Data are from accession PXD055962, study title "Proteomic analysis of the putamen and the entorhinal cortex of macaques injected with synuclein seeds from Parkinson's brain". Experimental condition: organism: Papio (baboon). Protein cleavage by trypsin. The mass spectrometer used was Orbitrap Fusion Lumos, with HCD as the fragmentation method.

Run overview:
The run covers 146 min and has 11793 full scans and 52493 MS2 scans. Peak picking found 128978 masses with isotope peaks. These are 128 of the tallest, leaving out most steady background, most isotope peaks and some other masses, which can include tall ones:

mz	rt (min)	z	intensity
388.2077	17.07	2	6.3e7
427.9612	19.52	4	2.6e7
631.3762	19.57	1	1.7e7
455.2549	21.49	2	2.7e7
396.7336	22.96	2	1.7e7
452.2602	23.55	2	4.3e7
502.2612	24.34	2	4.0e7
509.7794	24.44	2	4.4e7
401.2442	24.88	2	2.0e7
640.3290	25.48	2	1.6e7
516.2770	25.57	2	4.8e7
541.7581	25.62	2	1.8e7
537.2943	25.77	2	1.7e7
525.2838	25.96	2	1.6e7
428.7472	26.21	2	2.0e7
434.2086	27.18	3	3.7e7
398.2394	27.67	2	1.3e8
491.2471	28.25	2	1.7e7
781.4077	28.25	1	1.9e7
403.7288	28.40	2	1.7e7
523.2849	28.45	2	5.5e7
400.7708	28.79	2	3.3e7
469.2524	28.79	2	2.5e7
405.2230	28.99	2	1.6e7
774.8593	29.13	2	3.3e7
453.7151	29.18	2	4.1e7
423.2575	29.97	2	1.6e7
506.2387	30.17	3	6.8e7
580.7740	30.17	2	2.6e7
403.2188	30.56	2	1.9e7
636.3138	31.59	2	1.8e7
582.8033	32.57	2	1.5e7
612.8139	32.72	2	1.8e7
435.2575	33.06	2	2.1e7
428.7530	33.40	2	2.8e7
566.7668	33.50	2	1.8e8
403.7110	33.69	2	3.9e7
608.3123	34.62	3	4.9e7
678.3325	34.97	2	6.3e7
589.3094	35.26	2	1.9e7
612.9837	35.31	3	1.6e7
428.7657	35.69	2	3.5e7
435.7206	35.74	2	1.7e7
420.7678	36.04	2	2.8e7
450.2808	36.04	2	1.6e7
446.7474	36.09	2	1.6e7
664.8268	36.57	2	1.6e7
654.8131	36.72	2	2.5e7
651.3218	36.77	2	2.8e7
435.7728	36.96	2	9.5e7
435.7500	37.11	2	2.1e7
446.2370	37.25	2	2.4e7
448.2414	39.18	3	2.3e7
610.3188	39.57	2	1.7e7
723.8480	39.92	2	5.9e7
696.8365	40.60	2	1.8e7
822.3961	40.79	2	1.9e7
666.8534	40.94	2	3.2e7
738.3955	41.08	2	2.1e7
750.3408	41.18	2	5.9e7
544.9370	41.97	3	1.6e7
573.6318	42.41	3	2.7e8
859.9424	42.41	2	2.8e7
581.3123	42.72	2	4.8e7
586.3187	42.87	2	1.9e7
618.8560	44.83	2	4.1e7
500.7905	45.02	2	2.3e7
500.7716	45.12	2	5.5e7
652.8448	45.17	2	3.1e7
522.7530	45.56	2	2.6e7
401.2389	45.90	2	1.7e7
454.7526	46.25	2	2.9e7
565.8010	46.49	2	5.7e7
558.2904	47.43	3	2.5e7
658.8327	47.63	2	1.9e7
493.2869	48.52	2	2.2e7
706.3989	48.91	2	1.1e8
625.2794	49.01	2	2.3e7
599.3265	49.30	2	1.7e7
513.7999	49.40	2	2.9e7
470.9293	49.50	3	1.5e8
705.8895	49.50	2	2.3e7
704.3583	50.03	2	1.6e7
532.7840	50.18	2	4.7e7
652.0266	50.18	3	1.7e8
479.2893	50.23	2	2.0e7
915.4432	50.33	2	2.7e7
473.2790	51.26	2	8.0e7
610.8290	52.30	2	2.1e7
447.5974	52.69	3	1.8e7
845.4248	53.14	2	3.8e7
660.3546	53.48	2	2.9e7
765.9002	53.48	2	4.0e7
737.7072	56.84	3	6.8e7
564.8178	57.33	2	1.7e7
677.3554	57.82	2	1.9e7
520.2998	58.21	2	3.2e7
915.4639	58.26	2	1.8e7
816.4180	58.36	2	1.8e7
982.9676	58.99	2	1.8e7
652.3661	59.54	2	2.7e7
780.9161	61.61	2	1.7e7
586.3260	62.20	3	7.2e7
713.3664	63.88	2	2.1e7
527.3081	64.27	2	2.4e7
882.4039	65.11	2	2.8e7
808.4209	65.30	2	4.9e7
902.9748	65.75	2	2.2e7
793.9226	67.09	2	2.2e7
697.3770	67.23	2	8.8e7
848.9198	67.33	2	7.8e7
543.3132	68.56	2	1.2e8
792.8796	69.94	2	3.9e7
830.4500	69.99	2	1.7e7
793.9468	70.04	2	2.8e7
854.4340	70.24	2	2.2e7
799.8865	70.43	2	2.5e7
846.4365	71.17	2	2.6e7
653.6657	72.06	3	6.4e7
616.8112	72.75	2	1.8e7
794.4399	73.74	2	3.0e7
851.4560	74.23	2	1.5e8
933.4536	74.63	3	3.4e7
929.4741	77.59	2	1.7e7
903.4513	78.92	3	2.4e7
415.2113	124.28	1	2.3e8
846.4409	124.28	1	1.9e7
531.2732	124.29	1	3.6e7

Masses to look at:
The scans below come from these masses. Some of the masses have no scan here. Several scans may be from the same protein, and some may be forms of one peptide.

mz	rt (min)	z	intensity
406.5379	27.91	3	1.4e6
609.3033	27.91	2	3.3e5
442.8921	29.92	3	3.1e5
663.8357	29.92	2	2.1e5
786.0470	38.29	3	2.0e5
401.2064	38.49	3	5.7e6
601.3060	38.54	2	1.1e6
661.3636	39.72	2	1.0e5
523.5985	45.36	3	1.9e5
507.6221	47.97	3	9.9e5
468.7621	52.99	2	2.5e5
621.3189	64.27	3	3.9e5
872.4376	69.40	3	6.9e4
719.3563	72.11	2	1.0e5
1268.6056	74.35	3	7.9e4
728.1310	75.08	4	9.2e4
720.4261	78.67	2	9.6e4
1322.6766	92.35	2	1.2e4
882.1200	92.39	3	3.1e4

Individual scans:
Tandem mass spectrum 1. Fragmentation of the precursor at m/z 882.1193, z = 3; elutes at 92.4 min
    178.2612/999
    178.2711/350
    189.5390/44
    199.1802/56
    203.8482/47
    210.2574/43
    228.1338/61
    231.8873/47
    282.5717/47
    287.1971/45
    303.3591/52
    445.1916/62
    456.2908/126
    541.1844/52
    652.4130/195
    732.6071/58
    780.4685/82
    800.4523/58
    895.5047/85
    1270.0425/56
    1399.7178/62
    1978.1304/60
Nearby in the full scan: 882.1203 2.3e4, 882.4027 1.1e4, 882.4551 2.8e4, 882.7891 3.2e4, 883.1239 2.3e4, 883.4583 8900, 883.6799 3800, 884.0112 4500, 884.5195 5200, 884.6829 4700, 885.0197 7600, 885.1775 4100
Best hit: SEVEIPATVTAFVFEEDGAPVPALR [0.90]
From: Adducin 2 (ADD2, A0A096N0H9, Papio anubis)
Interpreted peaks:
456.29 → y4
652.41 → y6
780.47 → y8
895.50 → y9
1399.72 → y13
445.19 → b4

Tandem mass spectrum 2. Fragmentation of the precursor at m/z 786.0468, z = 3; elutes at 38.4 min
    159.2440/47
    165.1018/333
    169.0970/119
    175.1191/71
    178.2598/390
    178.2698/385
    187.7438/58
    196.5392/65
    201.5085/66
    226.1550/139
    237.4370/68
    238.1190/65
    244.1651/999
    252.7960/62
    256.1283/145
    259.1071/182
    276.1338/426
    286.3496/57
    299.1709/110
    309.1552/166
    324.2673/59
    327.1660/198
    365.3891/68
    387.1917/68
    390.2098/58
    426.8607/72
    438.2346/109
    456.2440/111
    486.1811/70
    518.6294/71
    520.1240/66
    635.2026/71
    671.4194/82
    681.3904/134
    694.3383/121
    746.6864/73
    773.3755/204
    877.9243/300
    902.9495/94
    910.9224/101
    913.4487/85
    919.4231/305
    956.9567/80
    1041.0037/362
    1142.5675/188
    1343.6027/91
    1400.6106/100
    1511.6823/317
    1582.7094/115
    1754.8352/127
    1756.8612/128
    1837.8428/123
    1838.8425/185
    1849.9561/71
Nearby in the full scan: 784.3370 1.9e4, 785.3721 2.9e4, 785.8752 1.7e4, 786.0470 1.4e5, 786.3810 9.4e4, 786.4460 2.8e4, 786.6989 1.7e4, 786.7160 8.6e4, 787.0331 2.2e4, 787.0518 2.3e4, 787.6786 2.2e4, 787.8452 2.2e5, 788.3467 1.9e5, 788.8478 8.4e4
Best hit: FQPASAPAEDSISSSAEPKPDPK [0.90]
From: Cytoskeleton-associated protein 5 (CKAP5, A0A096N390, Papio anubis)
Interpreted peaks:
244.17 → y2
456.24 → y4
681.39 → y6
1142.57 → y11
1754.84 → y17
877.92 → y17++
913.45 → y18++
956.96 → y19++
1041.00 → y21++
694.34 → y21+++
276.13 → b2
226.16 → y2-H2O
438.23 → y4-H2O
259.11 → b2-NH3
238.12 → internal PAS-H2O
256.13 → internal PAS
327.17 → internal PASA

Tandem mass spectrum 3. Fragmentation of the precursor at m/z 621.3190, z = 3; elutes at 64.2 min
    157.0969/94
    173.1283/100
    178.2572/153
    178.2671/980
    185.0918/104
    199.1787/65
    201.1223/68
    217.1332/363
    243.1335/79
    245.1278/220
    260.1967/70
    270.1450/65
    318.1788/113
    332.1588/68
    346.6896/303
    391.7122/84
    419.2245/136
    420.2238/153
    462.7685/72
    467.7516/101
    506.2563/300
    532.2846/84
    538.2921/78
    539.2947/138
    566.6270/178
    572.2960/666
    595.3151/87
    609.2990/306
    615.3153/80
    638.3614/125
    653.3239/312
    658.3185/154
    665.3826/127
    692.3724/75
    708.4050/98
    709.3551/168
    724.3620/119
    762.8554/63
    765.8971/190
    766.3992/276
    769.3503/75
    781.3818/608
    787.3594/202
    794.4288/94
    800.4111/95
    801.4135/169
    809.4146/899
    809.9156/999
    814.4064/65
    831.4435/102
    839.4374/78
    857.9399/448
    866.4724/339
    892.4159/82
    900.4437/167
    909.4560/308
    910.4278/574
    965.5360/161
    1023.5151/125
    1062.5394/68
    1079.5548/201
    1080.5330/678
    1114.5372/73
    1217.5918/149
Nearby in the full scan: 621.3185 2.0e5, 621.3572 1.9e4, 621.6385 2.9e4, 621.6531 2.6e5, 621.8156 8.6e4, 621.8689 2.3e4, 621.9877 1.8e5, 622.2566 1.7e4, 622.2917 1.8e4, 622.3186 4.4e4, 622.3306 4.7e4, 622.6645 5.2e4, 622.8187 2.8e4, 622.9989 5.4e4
Best hit: FPSLSLHGIEGAFSGSGAK [0.99]
From: Cytosolic non-specific dipeptidase (CNDP1, A0A8J8XMP2, Papio anubis)
Interpreted peaks:
419.22 → y5
506.26 → y6
653.32 → y7
724.36 → y8
781.38 → y9
910.43 → y10
1023.52 → y11
1080.53 → y12
1217.59 → y13
609.30 → y13++
709.36 → y15++
765.90 → y16++
809.41 → y17++
857.94 → y18++
572.30 → y18+++
245.13 → b2
332.16 → b3
391.71 → b7++
839.44 → b8
420.22 → b8++
201.12 → y2-NH3
892.42 → y10-H2O
800.41 → y17-H2O++
217.13 → a2
615.32 → precursor-H2O+++
157.10 → internal PS-CO
185.09 → internal PS
243.13 → internal IE
766.40 → y16++ 13C
809.92 → y17++ 13C
Likely also present: YGIDEYLELK/2 at m/z 621.82, with y2 260.20, y5 665.38, y6 794.43, y7 909.46, y9 1079.55

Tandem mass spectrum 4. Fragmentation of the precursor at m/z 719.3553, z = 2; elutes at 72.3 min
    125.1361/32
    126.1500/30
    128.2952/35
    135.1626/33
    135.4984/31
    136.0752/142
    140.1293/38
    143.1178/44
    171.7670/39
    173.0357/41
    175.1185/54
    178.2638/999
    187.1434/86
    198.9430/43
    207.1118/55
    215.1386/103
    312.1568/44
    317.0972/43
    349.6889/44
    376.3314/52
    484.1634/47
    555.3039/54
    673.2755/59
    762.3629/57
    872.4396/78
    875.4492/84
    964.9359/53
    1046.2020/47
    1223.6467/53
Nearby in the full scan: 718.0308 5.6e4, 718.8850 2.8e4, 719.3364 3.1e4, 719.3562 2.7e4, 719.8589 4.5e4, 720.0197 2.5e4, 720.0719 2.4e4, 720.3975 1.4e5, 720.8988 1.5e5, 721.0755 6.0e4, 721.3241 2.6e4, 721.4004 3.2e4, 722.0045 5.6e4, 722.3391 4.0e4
Best hit: unidentified

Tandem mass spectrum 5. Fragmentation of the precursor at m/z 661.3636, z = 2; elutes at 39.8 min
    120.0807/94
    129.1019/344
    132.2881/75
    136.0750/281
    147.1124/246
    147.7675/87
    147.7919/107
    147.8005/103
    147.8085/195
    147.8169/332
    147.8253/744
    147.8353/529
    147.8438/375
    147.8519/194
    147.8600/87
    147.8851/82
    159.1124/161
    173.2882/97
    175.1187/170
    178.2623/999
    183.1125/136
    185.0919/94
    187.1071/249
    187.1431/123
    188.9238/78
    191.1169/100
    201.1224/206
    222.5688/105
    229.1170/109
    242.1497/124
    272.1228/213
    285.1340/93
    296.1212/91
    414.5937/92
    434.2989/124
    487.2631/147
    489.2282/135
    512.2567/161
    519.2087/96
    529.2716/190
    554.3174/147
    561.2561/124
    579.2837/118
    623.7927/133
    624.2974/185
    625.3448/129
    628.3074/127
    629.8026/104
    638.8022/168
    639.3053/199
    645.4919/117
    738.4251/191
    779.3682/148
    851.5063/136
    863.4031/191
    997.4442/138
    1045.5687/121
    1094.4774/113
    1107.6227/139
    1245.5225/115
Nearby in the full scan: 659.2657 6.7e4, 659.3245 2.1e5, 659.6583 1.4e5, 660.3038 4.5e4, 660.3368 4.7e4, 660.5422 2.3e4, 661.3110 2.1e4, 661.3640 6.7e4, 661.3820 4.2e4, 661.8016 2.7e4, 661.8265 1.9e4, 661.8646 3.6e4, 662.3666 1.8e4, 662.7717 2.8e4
Best hit: DVGAQILLHNNK [0.90]
From: Cytosolic non-specific dipeptidase (CNDP1, A0A8J8XMP2, Papio anubis)
Interpreted peaks:
147.11 → y1
512.26 → y4
625.34 → y5
738.43 → y6
851.51 → y7
1107.62 → y10
554.32 → y10++
272.12 → b3
129.10 → y1-H2O
187.11 → a2

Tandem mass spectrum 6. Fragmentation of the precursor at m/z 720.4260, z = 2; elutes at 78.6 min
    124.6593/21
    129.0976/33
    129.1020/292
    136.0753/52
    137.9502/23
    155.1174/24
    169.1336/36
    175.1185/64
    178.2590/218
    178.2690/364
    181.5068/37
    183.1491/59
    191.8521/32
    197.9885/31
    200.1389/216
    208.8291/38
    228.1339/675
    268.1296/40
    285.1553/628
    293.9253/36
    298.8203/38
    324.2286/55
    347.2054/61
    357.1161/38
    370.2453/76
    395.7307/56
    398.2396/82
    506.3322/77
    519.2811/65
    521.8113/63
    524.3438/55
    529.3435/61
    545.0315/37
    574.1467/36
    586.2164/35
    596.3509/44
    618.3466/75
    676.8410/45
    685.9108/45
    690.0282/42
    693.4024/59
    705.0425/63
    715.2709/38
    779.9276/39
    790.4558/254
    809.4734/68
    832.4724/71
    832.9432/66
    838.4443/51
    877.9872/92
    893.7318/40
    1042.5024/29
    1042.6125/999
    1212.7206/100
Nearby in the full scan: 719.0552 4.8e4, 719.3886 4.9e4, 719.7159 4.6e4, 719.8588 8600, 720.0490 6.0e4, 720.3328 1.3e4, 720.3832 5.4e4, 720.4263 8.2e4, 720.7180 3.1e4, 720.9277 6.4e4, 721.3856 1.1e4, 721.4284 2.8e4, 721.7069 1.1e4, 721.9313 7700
Best hit: NLGIPIITVLGDSK [0.90]
From: Cytoskeleton-associated protein 5 (CKAP5, A0A096N390, Papio anubis)
Interpreted peaks:
519.28 → y5
618.35 → y6
832.47 → y8
1042.61 → y10
521.81 → y10++
1212.72 → y12
228.13 → b2
285.16 → b3
398.24 → b4
129.10 → y1-H2O
268.13 → b3-NH3
200.14 → a2
370.25 → a4
324.23 → internal IPI
524.34 → internal PIITV

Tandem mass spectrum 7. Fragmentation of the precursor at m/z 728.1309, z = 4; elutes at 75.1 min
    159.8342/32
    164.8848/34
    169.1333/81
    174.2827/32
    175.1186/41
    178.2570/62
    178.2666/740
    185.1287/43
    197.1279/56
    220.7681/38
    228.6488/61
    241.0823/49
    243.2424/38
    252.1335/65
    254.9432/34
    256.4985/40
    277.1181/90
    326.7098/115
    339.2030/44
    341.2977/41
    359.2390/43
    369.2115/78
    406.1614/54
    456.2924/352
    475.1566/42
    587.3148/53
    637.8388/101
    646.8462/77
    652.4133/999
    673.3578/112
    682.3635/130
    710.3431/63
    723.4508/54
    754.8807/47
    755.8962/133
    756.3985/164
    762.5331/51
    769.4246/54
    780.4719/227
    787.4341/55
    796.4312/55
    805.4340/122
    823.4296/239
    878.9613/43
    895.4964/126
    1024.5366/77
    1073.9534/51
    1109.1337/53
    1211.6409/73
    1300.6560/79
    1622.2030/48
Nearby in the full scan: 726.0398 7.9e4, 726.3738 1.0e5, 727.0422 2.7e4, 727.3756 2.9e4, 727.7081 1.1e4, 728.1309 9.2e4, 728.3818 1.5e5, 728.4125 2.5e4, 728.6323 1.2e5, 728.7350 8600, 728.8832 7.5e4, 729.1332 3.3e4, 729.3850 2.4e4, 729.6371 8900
Relative to scan 1, the neutral mass is about 265.16 Da heavier. Shared peaks include that scan's y4, y6, y8 and y9. Moved by the same mass: scan 1's b4 to 710.34 (b6 here).
Best hit: HKSEVEIPATVTAFVFEEDGAPVPALR [0.99]
From: Adducin 2 (ADD2, A0A096N0H9, Papio anubis)
Interpreted peaks:
175.12 → y1
359.24 → y3
456.29 → y4
228.65 → y4++
652.41 → y6
326.71 → y6++
723.45 → y7
780.47 → y8
895.50 → y9
1024.54 → y10
1300.66 → y12
710.34 → b6
823.43 → b7
646.85 → b12++
682.36 → b13++
755.90 → b14++
805.43 → b15++
878.96 → b16++
587.31 → b11-H2O++
637.84 → b12-H2O++
673.36 → b13-H2O++
796.43 → b15-H2O++
169.13 → internal PV-CO
185.13 → internal AL
197.13 → internal PV
277.12 → internal FE
369.21 → internal PATV
406.16 → internal FEE
756.40 → b14++ 13C

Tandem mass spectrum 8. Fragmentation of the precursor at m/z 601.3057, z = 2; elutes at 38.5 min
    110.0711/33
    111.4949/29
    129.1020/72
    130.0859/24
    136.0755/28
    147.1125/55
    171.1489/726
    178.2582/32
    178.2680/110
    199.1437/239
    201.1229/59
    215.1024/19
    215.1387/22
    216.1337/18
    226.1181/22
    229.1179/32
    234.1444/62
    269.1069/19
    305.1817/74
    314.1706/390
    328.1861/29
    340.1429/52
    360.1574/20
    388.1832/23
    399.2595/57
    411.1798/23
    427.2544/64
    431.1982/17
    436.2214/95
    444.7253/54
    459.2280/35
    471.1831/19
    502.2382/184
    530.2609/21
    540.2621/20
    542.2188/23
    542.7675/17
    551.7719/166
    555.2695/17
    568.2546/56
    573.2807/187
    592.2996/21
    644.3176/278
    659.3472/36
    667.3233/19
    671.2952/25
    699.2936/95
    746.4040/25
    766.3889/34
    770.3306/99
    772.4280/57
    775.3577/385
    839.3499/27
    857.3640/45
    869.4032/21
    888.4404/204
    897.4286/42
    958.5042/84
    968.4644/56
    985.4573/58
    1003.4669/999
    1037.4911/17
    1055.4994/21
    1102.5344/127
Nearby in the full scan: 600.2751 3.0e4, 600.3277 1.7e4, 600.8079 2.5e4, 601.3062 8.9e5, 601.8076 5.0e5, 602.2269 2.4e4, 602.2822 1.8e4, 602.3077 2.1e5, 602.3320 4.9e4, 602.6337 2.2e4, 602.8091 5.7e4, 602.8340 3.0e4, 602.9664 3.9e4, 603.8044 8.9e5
Best hit: VVDLMAHMASK [0.99]
From: Glyceraldehyde-3-phosphate dehydrogenase (A0A096NGN6, Papio anubis)
Interpreted peaks:
147.11 → y1
234.14 → y2
305.18 → y3
436.22 → y4
573.28 → y5
644.32 → y6
775.36 → y7
388.18 → y7++
888.44 → y8
444.73 → y8++
1003.47 → y9
502.24 → y9++
1102.53 → y10
551.77 → y10++
199.14 → b2
314.17 → b3
427.25 → b4
766.39 → b7
897.43 → b8
968.46 → b9
1055.50 → b10
129.10 → y1-H2O
130.09 → y1-NH3
216.13 → y2-H2O
555.27 → y5-H2O
985.46 → y9-H2O
542.77 → y10-H2O++
1037.49 → b10-H2O
171.15 → a2
399.26 → a4
592.30 → precursor-H2O++
201.12 → internal DL-CO
215.10 → internal VD
229.12 → internal DL
269.11 → internal HM
328.19 → internal VDL
340.14 → internal MAH
360.16 → internal DLM
411.18 → internal AHMA
431.20 → internal DLMA
459.23 → internal VDLM
471.18 → internal MAHM
110.07 → immonium H

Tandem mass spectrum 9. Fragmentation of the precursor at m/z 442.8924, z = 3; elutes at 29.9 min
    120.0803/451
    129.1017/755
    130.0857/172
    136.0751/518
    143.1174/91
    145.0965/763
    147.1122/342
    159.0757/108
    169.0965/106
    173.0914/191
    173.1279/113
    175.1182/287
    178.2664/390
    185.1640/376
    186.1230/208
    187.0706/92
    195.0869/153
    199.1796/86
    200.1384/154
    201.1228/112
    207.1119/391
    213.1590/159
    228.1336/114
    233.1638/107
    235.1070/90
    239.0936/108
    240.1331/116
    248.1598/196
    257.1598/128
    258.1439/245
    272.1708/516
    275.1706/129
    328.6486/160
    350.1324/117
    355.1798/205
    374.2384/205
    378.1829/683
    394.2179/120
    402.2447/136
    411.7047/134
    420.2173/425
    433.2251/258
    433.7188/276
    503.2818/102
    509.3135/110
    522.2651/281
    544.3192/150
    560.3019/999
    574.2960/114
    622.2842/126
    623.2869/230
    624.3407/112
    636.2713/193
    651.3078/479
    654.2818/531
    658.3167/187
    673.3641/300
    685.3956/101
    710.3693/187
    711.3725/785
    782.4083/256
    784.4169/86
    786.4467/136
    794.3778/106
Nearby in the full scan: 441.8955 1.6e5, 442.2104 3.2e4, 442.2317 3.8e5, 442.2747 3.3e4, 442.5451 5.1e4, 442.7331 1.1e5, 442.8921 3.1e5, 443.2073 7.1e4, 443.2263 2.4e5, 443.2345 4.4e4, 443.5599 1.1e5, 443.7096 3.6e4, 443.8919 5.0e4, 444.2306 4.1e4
Best hit: GHSLSDGLGEVQK [0.99]
From: Metaxin-2 (MTX2, A0A2I3LVZ2, Papio anubis)
Interpreted peaks:
147.11 → y1
275.17 → y2
374.24 → y3
503.28 → y4
560.30 → y5
195.09 → b2
654.28 → b7
129.10 → y1-H2O
130.09 → y1-NH3
257.16 → y2-H2O
258.14 → y2-NH3
636.27 → b7-H2O

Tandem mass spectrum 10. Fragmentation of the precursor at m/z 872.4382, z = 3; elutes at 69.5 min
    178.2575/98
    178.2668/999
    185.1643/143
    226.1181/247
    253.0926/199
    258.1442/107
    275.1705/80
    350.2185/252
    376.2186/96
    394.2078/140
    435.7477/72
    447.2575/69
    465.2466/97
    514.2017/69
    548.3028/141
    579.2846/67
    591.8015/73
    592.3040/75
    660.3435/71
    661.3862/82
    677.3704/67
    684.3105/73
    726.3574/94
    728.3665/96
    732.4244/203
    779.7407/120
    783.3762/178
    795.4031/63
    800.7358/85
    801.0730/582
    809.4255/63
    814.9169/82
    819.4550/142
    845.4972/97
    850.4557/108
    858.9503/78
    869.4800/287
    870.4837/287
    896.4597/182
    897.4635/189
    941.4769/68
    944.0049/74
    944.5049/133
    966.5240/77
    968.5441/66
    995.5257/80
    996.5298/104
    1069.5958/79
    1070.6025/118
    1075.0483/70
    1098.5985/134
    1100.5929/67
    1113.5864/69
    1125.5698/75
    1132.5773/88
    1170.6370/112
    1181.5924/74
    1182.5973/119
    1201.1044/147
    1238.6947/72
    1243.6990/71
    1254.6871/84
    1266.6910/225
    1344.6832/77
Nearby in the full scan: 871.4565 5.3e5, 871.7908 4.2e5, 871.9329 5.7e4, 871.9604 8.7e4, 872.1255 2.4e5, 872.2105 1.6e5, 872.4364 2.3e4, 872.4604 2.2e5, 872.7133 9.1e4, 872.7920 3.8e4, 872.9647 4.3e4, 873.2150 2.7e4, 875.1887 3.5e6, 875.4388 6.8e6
Best hit: VMHDN[+0.9840]FGIVEGLMTTVHAITATQK via the M+1 peak [0.90]
From: a variant or close relative of Glyceraldehyde-3-phosphate dehydrogenase (A0A096NGN6, Papio anubis)
Interpreted peaks:
275.17 → y2
376.22 → y3
447.26 → y4
548.30 → y5
661.39 → y6
732.42 → y7
869.48 → y8
968.54 → y9
1069.60 → y10
1170.64 → y11
850.46 → y16++
795.40 → y22+++
258.14 → y2-NH3
870.48 → y8 13C
1070.60 → y10 13C

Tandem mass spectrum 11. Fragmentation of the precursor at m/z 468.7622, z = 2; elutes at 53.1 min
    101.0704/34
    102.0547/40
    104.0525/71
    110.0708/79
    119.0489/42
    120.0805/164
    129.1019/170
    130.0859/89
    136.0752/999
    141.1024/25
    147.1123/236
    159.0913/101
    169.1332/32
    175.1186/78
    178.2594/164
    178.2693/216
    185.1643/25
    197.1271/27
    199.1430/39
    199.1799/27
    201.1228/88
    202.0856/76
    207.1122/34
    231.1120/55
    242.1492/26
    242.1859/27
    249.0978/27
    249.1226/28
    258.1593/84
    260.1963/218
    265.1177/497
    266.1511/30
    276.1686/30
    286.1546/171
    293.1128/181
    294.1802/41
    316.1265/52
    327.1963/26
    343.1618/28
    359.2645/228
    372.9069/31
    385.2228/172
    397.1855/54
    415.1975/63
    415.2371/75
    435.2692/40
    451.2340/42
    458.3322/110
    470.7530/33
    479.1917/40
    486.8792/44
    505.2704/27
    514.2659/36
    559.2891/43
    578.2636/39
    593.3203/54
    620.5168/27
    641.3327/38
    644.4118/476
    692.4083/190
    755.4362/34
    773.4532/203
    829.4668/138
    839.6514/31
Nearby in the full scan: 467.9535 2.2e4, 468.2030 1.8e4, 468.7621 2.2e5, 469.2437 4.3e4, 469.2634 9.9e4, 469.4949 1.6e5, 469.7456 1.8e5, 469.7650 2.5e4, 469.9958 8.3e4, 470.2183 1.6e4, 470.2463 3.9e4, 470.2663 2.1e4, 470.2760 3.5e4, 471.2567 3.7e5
Best hit: YEWVVIK [0.99]
From: TBC1 domain family member 24 (TBC1D24, A0A2I3M1U7, Papio anubis)
Interpreted peaks:
147.11 → y1
260.20 → y2
359.26 → y3
458.33 → y4
644.41 → y5
773.45 → y6
293.11 → b2
479.19 → b3
578.26 → b4
129.10 → y1-H2O
130.09 → y1-NH3
755.44 → y6-H2O
265.12 → a2
199.14 → internal VV
258.16 → internal WV-CO
286.15 → internal WV
316.13 → internal EW
385.22 → internal WVV
397.19 → internal EWV-H2O
415.20 → internal EWV
514.27 → internal EWVV
102.05 → immonium E
136.08 → immonium Y
159.09 → immonium W
Likely also present: LKGEMMDLQHGSLFLR/4 at m/z 469.49, with y1 175.12, b2 242.19, y3 435.27, b5 559.29, y6 692.41, y7 829.47

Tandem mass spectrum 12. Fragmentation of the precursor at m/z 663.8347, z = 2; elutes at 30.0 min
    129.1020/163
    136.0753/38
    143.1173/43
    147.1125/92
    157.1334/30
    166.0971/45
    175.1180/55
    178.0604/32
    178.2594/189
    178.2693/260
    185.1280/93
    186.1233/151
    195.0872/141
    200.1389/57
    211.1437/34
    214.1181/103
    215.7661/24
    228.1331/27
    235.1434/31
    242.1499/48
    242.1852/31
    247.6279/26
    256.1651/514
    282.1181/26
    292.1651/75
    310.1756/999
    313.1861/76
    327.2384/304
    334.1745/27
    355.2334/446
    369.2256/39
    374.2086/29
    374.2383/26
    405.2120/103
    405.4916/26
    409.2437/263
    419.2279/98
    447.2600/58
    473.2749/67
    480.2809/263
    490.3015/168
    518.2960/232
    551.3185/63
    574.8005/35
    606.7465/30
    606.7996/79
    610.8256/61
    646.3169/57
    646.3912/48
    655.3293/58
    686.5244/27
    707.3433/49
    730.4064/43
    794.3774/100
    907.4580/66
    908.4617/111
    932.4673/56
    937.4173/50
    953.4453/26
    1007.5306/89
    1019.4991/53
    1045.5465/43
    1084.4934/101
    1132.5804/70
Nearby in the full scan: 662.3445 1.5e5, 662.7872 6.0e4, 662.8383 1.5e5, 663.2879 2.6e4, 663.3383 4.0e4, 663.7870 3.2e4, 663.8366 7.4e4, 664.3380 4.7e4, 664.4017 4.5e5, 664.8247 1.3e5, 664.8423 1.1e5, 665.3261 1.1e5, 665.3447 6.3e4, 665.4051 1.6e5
The same neutral mass as scan 9, in a different charge state and at about the same time. The peaks in common include scan 9's b2, y1 and y3.
Best hit: GHSLSDGLGEVQK [0.90]
From: Metaxin-2 (MTX2, A0A2I3LVZ2, Papio anubis)
Interpreted peaks:
147.11 → y1
374.24 → y3
730.41 → y7
932.47 → y9
1045.55 → y10
1132.58 → y11
195.09 → b2
282.12 → b3
129.10 → y1-H2O

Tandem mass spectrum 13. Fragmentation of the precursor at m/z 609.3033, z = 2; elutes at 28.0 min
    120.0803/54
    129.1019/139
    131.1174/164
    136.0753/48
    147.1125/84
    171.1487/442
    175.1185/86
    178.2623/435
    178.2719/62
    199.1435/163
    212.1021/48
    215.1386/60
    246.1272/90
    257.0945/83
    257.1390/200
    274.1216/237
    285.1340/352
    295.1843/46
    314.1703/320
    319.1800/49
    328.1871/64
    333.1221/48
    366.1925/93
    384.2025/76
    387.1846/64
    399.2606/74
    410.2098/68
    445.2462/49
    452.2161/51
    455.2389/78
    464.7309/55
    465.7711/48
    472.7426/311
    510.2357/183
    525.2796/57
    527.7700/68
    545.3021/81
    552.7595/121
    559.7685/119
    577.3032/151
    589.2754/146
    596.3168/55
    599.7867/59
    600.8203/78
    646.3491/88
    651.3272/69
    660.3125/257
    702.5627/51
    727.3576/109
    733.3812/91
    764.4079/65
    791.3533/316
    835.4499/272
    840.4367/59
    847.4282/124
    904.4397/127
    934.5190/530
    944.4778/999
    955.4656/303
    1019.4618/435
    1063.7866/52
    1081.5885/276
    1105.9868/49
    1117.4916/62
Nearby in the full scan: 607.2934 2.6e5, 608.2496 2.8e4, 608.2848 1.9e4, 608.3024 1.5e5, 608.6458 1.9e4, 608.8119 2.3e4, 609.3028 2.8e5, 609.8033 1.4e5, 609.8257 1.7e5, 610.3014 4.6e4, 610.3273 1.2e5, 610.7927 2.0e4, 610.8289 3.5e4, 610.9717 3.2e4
Compared with scan 8, the neutral mass is about 16.00 Da heavier. Recurring here: that scan's b2, b3 and y1. Shifted by that mass: scan 8's y4 to 452.22, y5 to 589.28, y6 to 660.31, y7 to 791.35, y8 to 904.44.
Best hit: VVDLMAHM[+15.9949]ASK [0.99]
From: Glyceraldehyde-3-phosphate dehydrogenase (A0A096NGN6, Papio anubis)
Interpreted peaks:
147.11 → y1
452.22 → y4
589.28 → y5
660.31 → y6
791.35 → y7
904.44 → y8
1019.46 → y9
510.24 → y9++
559.77 → y10++
199.14 → b2
314.17 → b3
129.10 → y1-H2O
525.28 → y5-CH4SO
596.32 → y6-CH4SO
727.36 → y7-CH4SO
840.44 → y8-CH4SO
955.47 → y9-CH4SO
527.77 → y10-CH4SO++
171.15 → a2
577.30 → precursor-CH4SO++
328.19 → internal VDL
Likely also present: HFVALSTNTTK/2 at m/z 609.83, with b2 285.13, b3 384.20, b4 455.24, y6 651.33, y8 835.45, y9 934.52, y10 1081.59

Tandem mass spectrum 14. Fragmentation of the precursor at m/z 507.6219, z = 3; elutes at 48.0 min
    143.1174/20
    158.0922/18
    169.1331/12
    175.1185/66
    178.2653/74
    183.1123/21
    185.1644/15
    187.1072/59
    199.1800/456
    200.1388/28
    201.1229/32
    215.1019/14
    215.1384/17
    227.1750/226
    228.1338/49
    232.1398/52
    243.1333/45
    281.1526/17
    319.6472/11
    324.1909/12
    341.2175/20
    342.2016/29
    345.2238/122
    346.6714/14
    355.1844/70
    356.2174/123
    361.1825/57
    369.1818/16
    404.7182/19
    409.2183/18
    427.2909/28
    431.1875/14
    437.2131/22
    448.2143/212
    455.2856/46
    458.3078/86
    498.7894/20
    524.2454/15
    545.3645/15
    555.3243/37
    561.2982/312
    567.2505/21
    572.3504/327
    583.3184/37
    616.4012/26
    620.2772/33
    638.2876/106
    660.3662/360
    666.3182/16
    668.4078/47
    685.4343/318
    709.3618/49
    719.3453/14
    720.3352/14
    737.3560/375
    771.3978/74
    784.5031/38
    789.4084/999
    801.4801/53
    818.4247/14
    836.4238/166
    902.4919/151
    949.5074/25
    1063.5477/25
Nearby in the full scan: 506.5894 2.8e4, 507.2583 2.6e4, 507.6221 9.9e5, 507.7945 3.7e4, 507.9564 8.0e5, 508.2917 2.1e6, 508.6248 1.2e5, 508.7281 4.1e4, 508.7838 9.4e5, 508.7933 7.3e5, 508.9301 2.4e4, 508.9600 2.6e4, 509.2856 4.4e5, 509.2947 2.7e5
Best hit: AVEHSNVVINLIGR [0.99]
From: NADH dehydrogenase [ubiquinone] 1 alpha subcomplex subunit 9, mitochondrial (NDUFA9, A0A096MT44, Papio anubis)
Interpreted peaks:
175.12 → y1
232.14 → y2
345.22 → y3
458.31 → y4
572.35 → y5
685.43 → y6
784.50 → y7
437.21 → b4
524.25 → b5
638.29 → b6
319.65 → b6++
737.36 → b7
369.18 → b7++
836.42 → b8
949.51 → b9
1063.55 → b10
158.09 → y1-NH3
555.32 → y5-NH3
668.41 → y6-NH3
620.28 → b6-H2O
719.35 → b7-H2O
720.34 → b7-NH3
143.12 → a2
409.22 → a4
709.36 → a7
341.22 → internal INL
Likely also present: LLEVLSGER/2 at m/z 508.29, with b2 227.18, b3 356.22, y3 361.18, y4 448.21, b4 455.29, y5 561.30, y6 660.37, y7 789.41, y8 902.49

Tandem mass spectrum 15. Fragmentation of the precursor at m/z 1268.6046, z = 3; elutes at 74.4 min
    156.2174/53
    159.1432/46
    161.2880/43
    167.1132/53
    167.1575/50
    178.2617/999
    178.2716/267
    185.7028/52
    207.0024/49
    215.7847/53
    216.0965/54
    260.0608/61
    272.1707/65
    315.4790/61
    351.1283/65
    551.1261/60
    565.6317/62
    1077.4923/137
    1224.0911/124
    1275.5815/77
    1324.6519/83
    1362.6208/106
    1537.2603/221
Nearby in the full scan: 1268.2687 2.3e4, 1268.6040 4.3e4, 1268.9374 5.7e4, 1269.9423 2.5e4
Best hit: QEESQQPLTDLSPAGVTVLGAFGDSPTPTPDHEEPR via the M+1 peak [0.60]
From: PILR alpha associated neural protein (PIANP, A0A096MN51, Papio anubis), if the peptide is right
Interpreted peaks:
272.17 → y2
1077.49 → y9
1275.58 → y11
1362.62 → y12
1224.09 → y24++
1537.26 → y30++

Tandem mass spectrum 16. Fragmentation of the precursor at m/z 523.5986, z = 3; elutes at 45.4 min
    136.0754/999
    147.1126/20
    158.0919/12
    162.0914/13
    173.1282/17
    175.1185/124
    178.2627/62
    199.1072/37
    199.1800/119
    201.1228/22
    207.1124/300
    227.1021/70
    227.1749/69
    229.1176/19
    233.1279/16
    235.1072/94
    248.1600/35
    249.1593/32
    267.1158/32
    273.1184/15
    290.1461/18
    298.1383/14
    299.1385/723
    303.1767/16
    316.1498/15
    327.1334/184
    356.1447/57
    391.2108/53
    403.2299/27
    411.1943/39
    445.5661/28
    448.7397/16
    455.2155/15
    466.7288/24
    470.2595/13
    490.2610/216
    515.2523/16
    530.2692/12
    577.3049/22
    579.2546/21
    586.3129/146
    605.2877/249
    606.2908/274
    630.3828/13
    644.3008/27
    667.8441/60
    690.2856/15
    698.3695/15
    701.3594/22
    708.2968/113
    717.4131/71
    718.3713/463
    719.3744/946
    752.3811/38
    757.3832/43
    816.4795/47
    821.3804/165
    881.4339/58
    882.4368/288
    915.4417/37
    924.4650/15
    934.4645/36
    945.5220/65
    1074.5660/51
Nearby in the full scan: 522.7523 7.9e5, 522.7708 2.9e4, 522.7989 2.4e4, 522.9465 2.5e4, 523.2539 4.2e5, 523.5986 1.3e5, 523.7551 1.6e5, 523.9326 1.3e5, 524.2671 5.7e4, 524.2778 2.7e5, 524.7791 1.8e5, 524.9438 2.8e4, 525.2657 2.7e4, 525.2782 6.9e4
Best hit: none found
A peptide near this m/z would explain some peaks: YYLDSLDR/2 at m/z 522.75, with y1 175.12, y2 290.15, b2 327.13, y3 403.23, y4 490.26, y5 605.29, y6 718.37, y7 881.43

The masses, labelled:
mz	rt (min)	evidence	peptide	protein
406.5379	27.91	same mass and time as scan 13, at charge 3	VVDLMAHM[+15.9949]ASK	Glyceraldehyde-3-phosphate dehydrogenase (A0A096NGN6)
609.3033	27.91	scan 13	VVDLMAHM[+15.9949]ASK	Glyceraldehyde-3-phosphate dehydrogenase (A0A096NGN6)
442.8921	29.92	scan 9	GHSLSDGLGEVQK	MTX2
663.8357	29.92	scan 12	GHSLSDGLGEVQK	MTX2
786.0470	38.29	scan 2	FQPASAPAEDSISSSAEPKPDPK	CKAP5
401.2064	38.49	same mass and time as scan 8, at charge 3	VVDLMAHMASK	Glyceraldehyde-3-phosphate dehydrogenase (A0A096NGN6)
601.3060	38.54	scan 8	VVDLMAHMASK	Glyceraldehyde-3-phosphate dehydrogenase (A0A096NGN6)
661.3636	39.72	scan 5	DVGAQILLHNNK	CNDP1
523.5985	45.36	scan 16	not assigned	-
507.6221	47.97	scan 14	AVEHSNVVINLIGR	NDUFA9
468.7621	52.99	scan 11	YEWVVIK	TBC1D24
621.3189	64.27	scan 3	FPSLSLHGIEGAFSGSGAK	CNDP1
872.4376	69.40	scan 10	VMHDN[+0.9840]FGIVEGLMTTVHAITATQK via the M+1 peak	a variant or close relative of Glyceraldehyde-3-phosphate dehydrogenase (A0A096NGN6)
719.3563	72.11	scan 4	not assigned	-
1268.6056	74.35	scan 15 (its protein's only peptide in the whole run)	QEESQQPLTDLSPAGVTVLGAFGDSPTPTPDHEEPR via the M+1 peak (uncertain)	PIANP, if the peptide is right (rests on one peptide)
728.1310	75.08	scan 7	HKSEVEIPATVTAFVFEEDGAPVPALR	ADD2
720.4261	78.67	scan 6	NLGIPIITVLGDSK	CKAP5
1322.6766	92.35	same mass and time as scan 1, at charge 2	SEVEIPATVTAFVFEEDGAPVPALR	ADD2
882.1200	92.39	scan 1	SEVEIPATVTAFVFEEDGAPVPALR	ADD2

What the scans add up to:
- Scans 1 and 7: 2 peptides of Adducin 2 (ADD2, A0A096N0H9, Papio anubis). These scans cover residues 394-420 of its 726 residues.
- Scans 2 and 6: 2 peptides of Cytoskeleton-associated protein 5 (CKAP5, A0A096N390, Papio anubis). These scans cover residues 941-954 and 1103-1125 of its 2032 residues.
- Scans 3 and 5: 2 peptides of Cytosolic non-specific dipeptidase (CNDP1, A0A8J8XMP2, Papio anubis). These scans cover residues 290-301 and 311-329 of its 475 residues.
- Scans 8, 10 and 13: 2 peptides of Glyceraldehyde-3-phosphate dehydrogenase (A0A096NGN6, Papio anubis) or of its close relatives.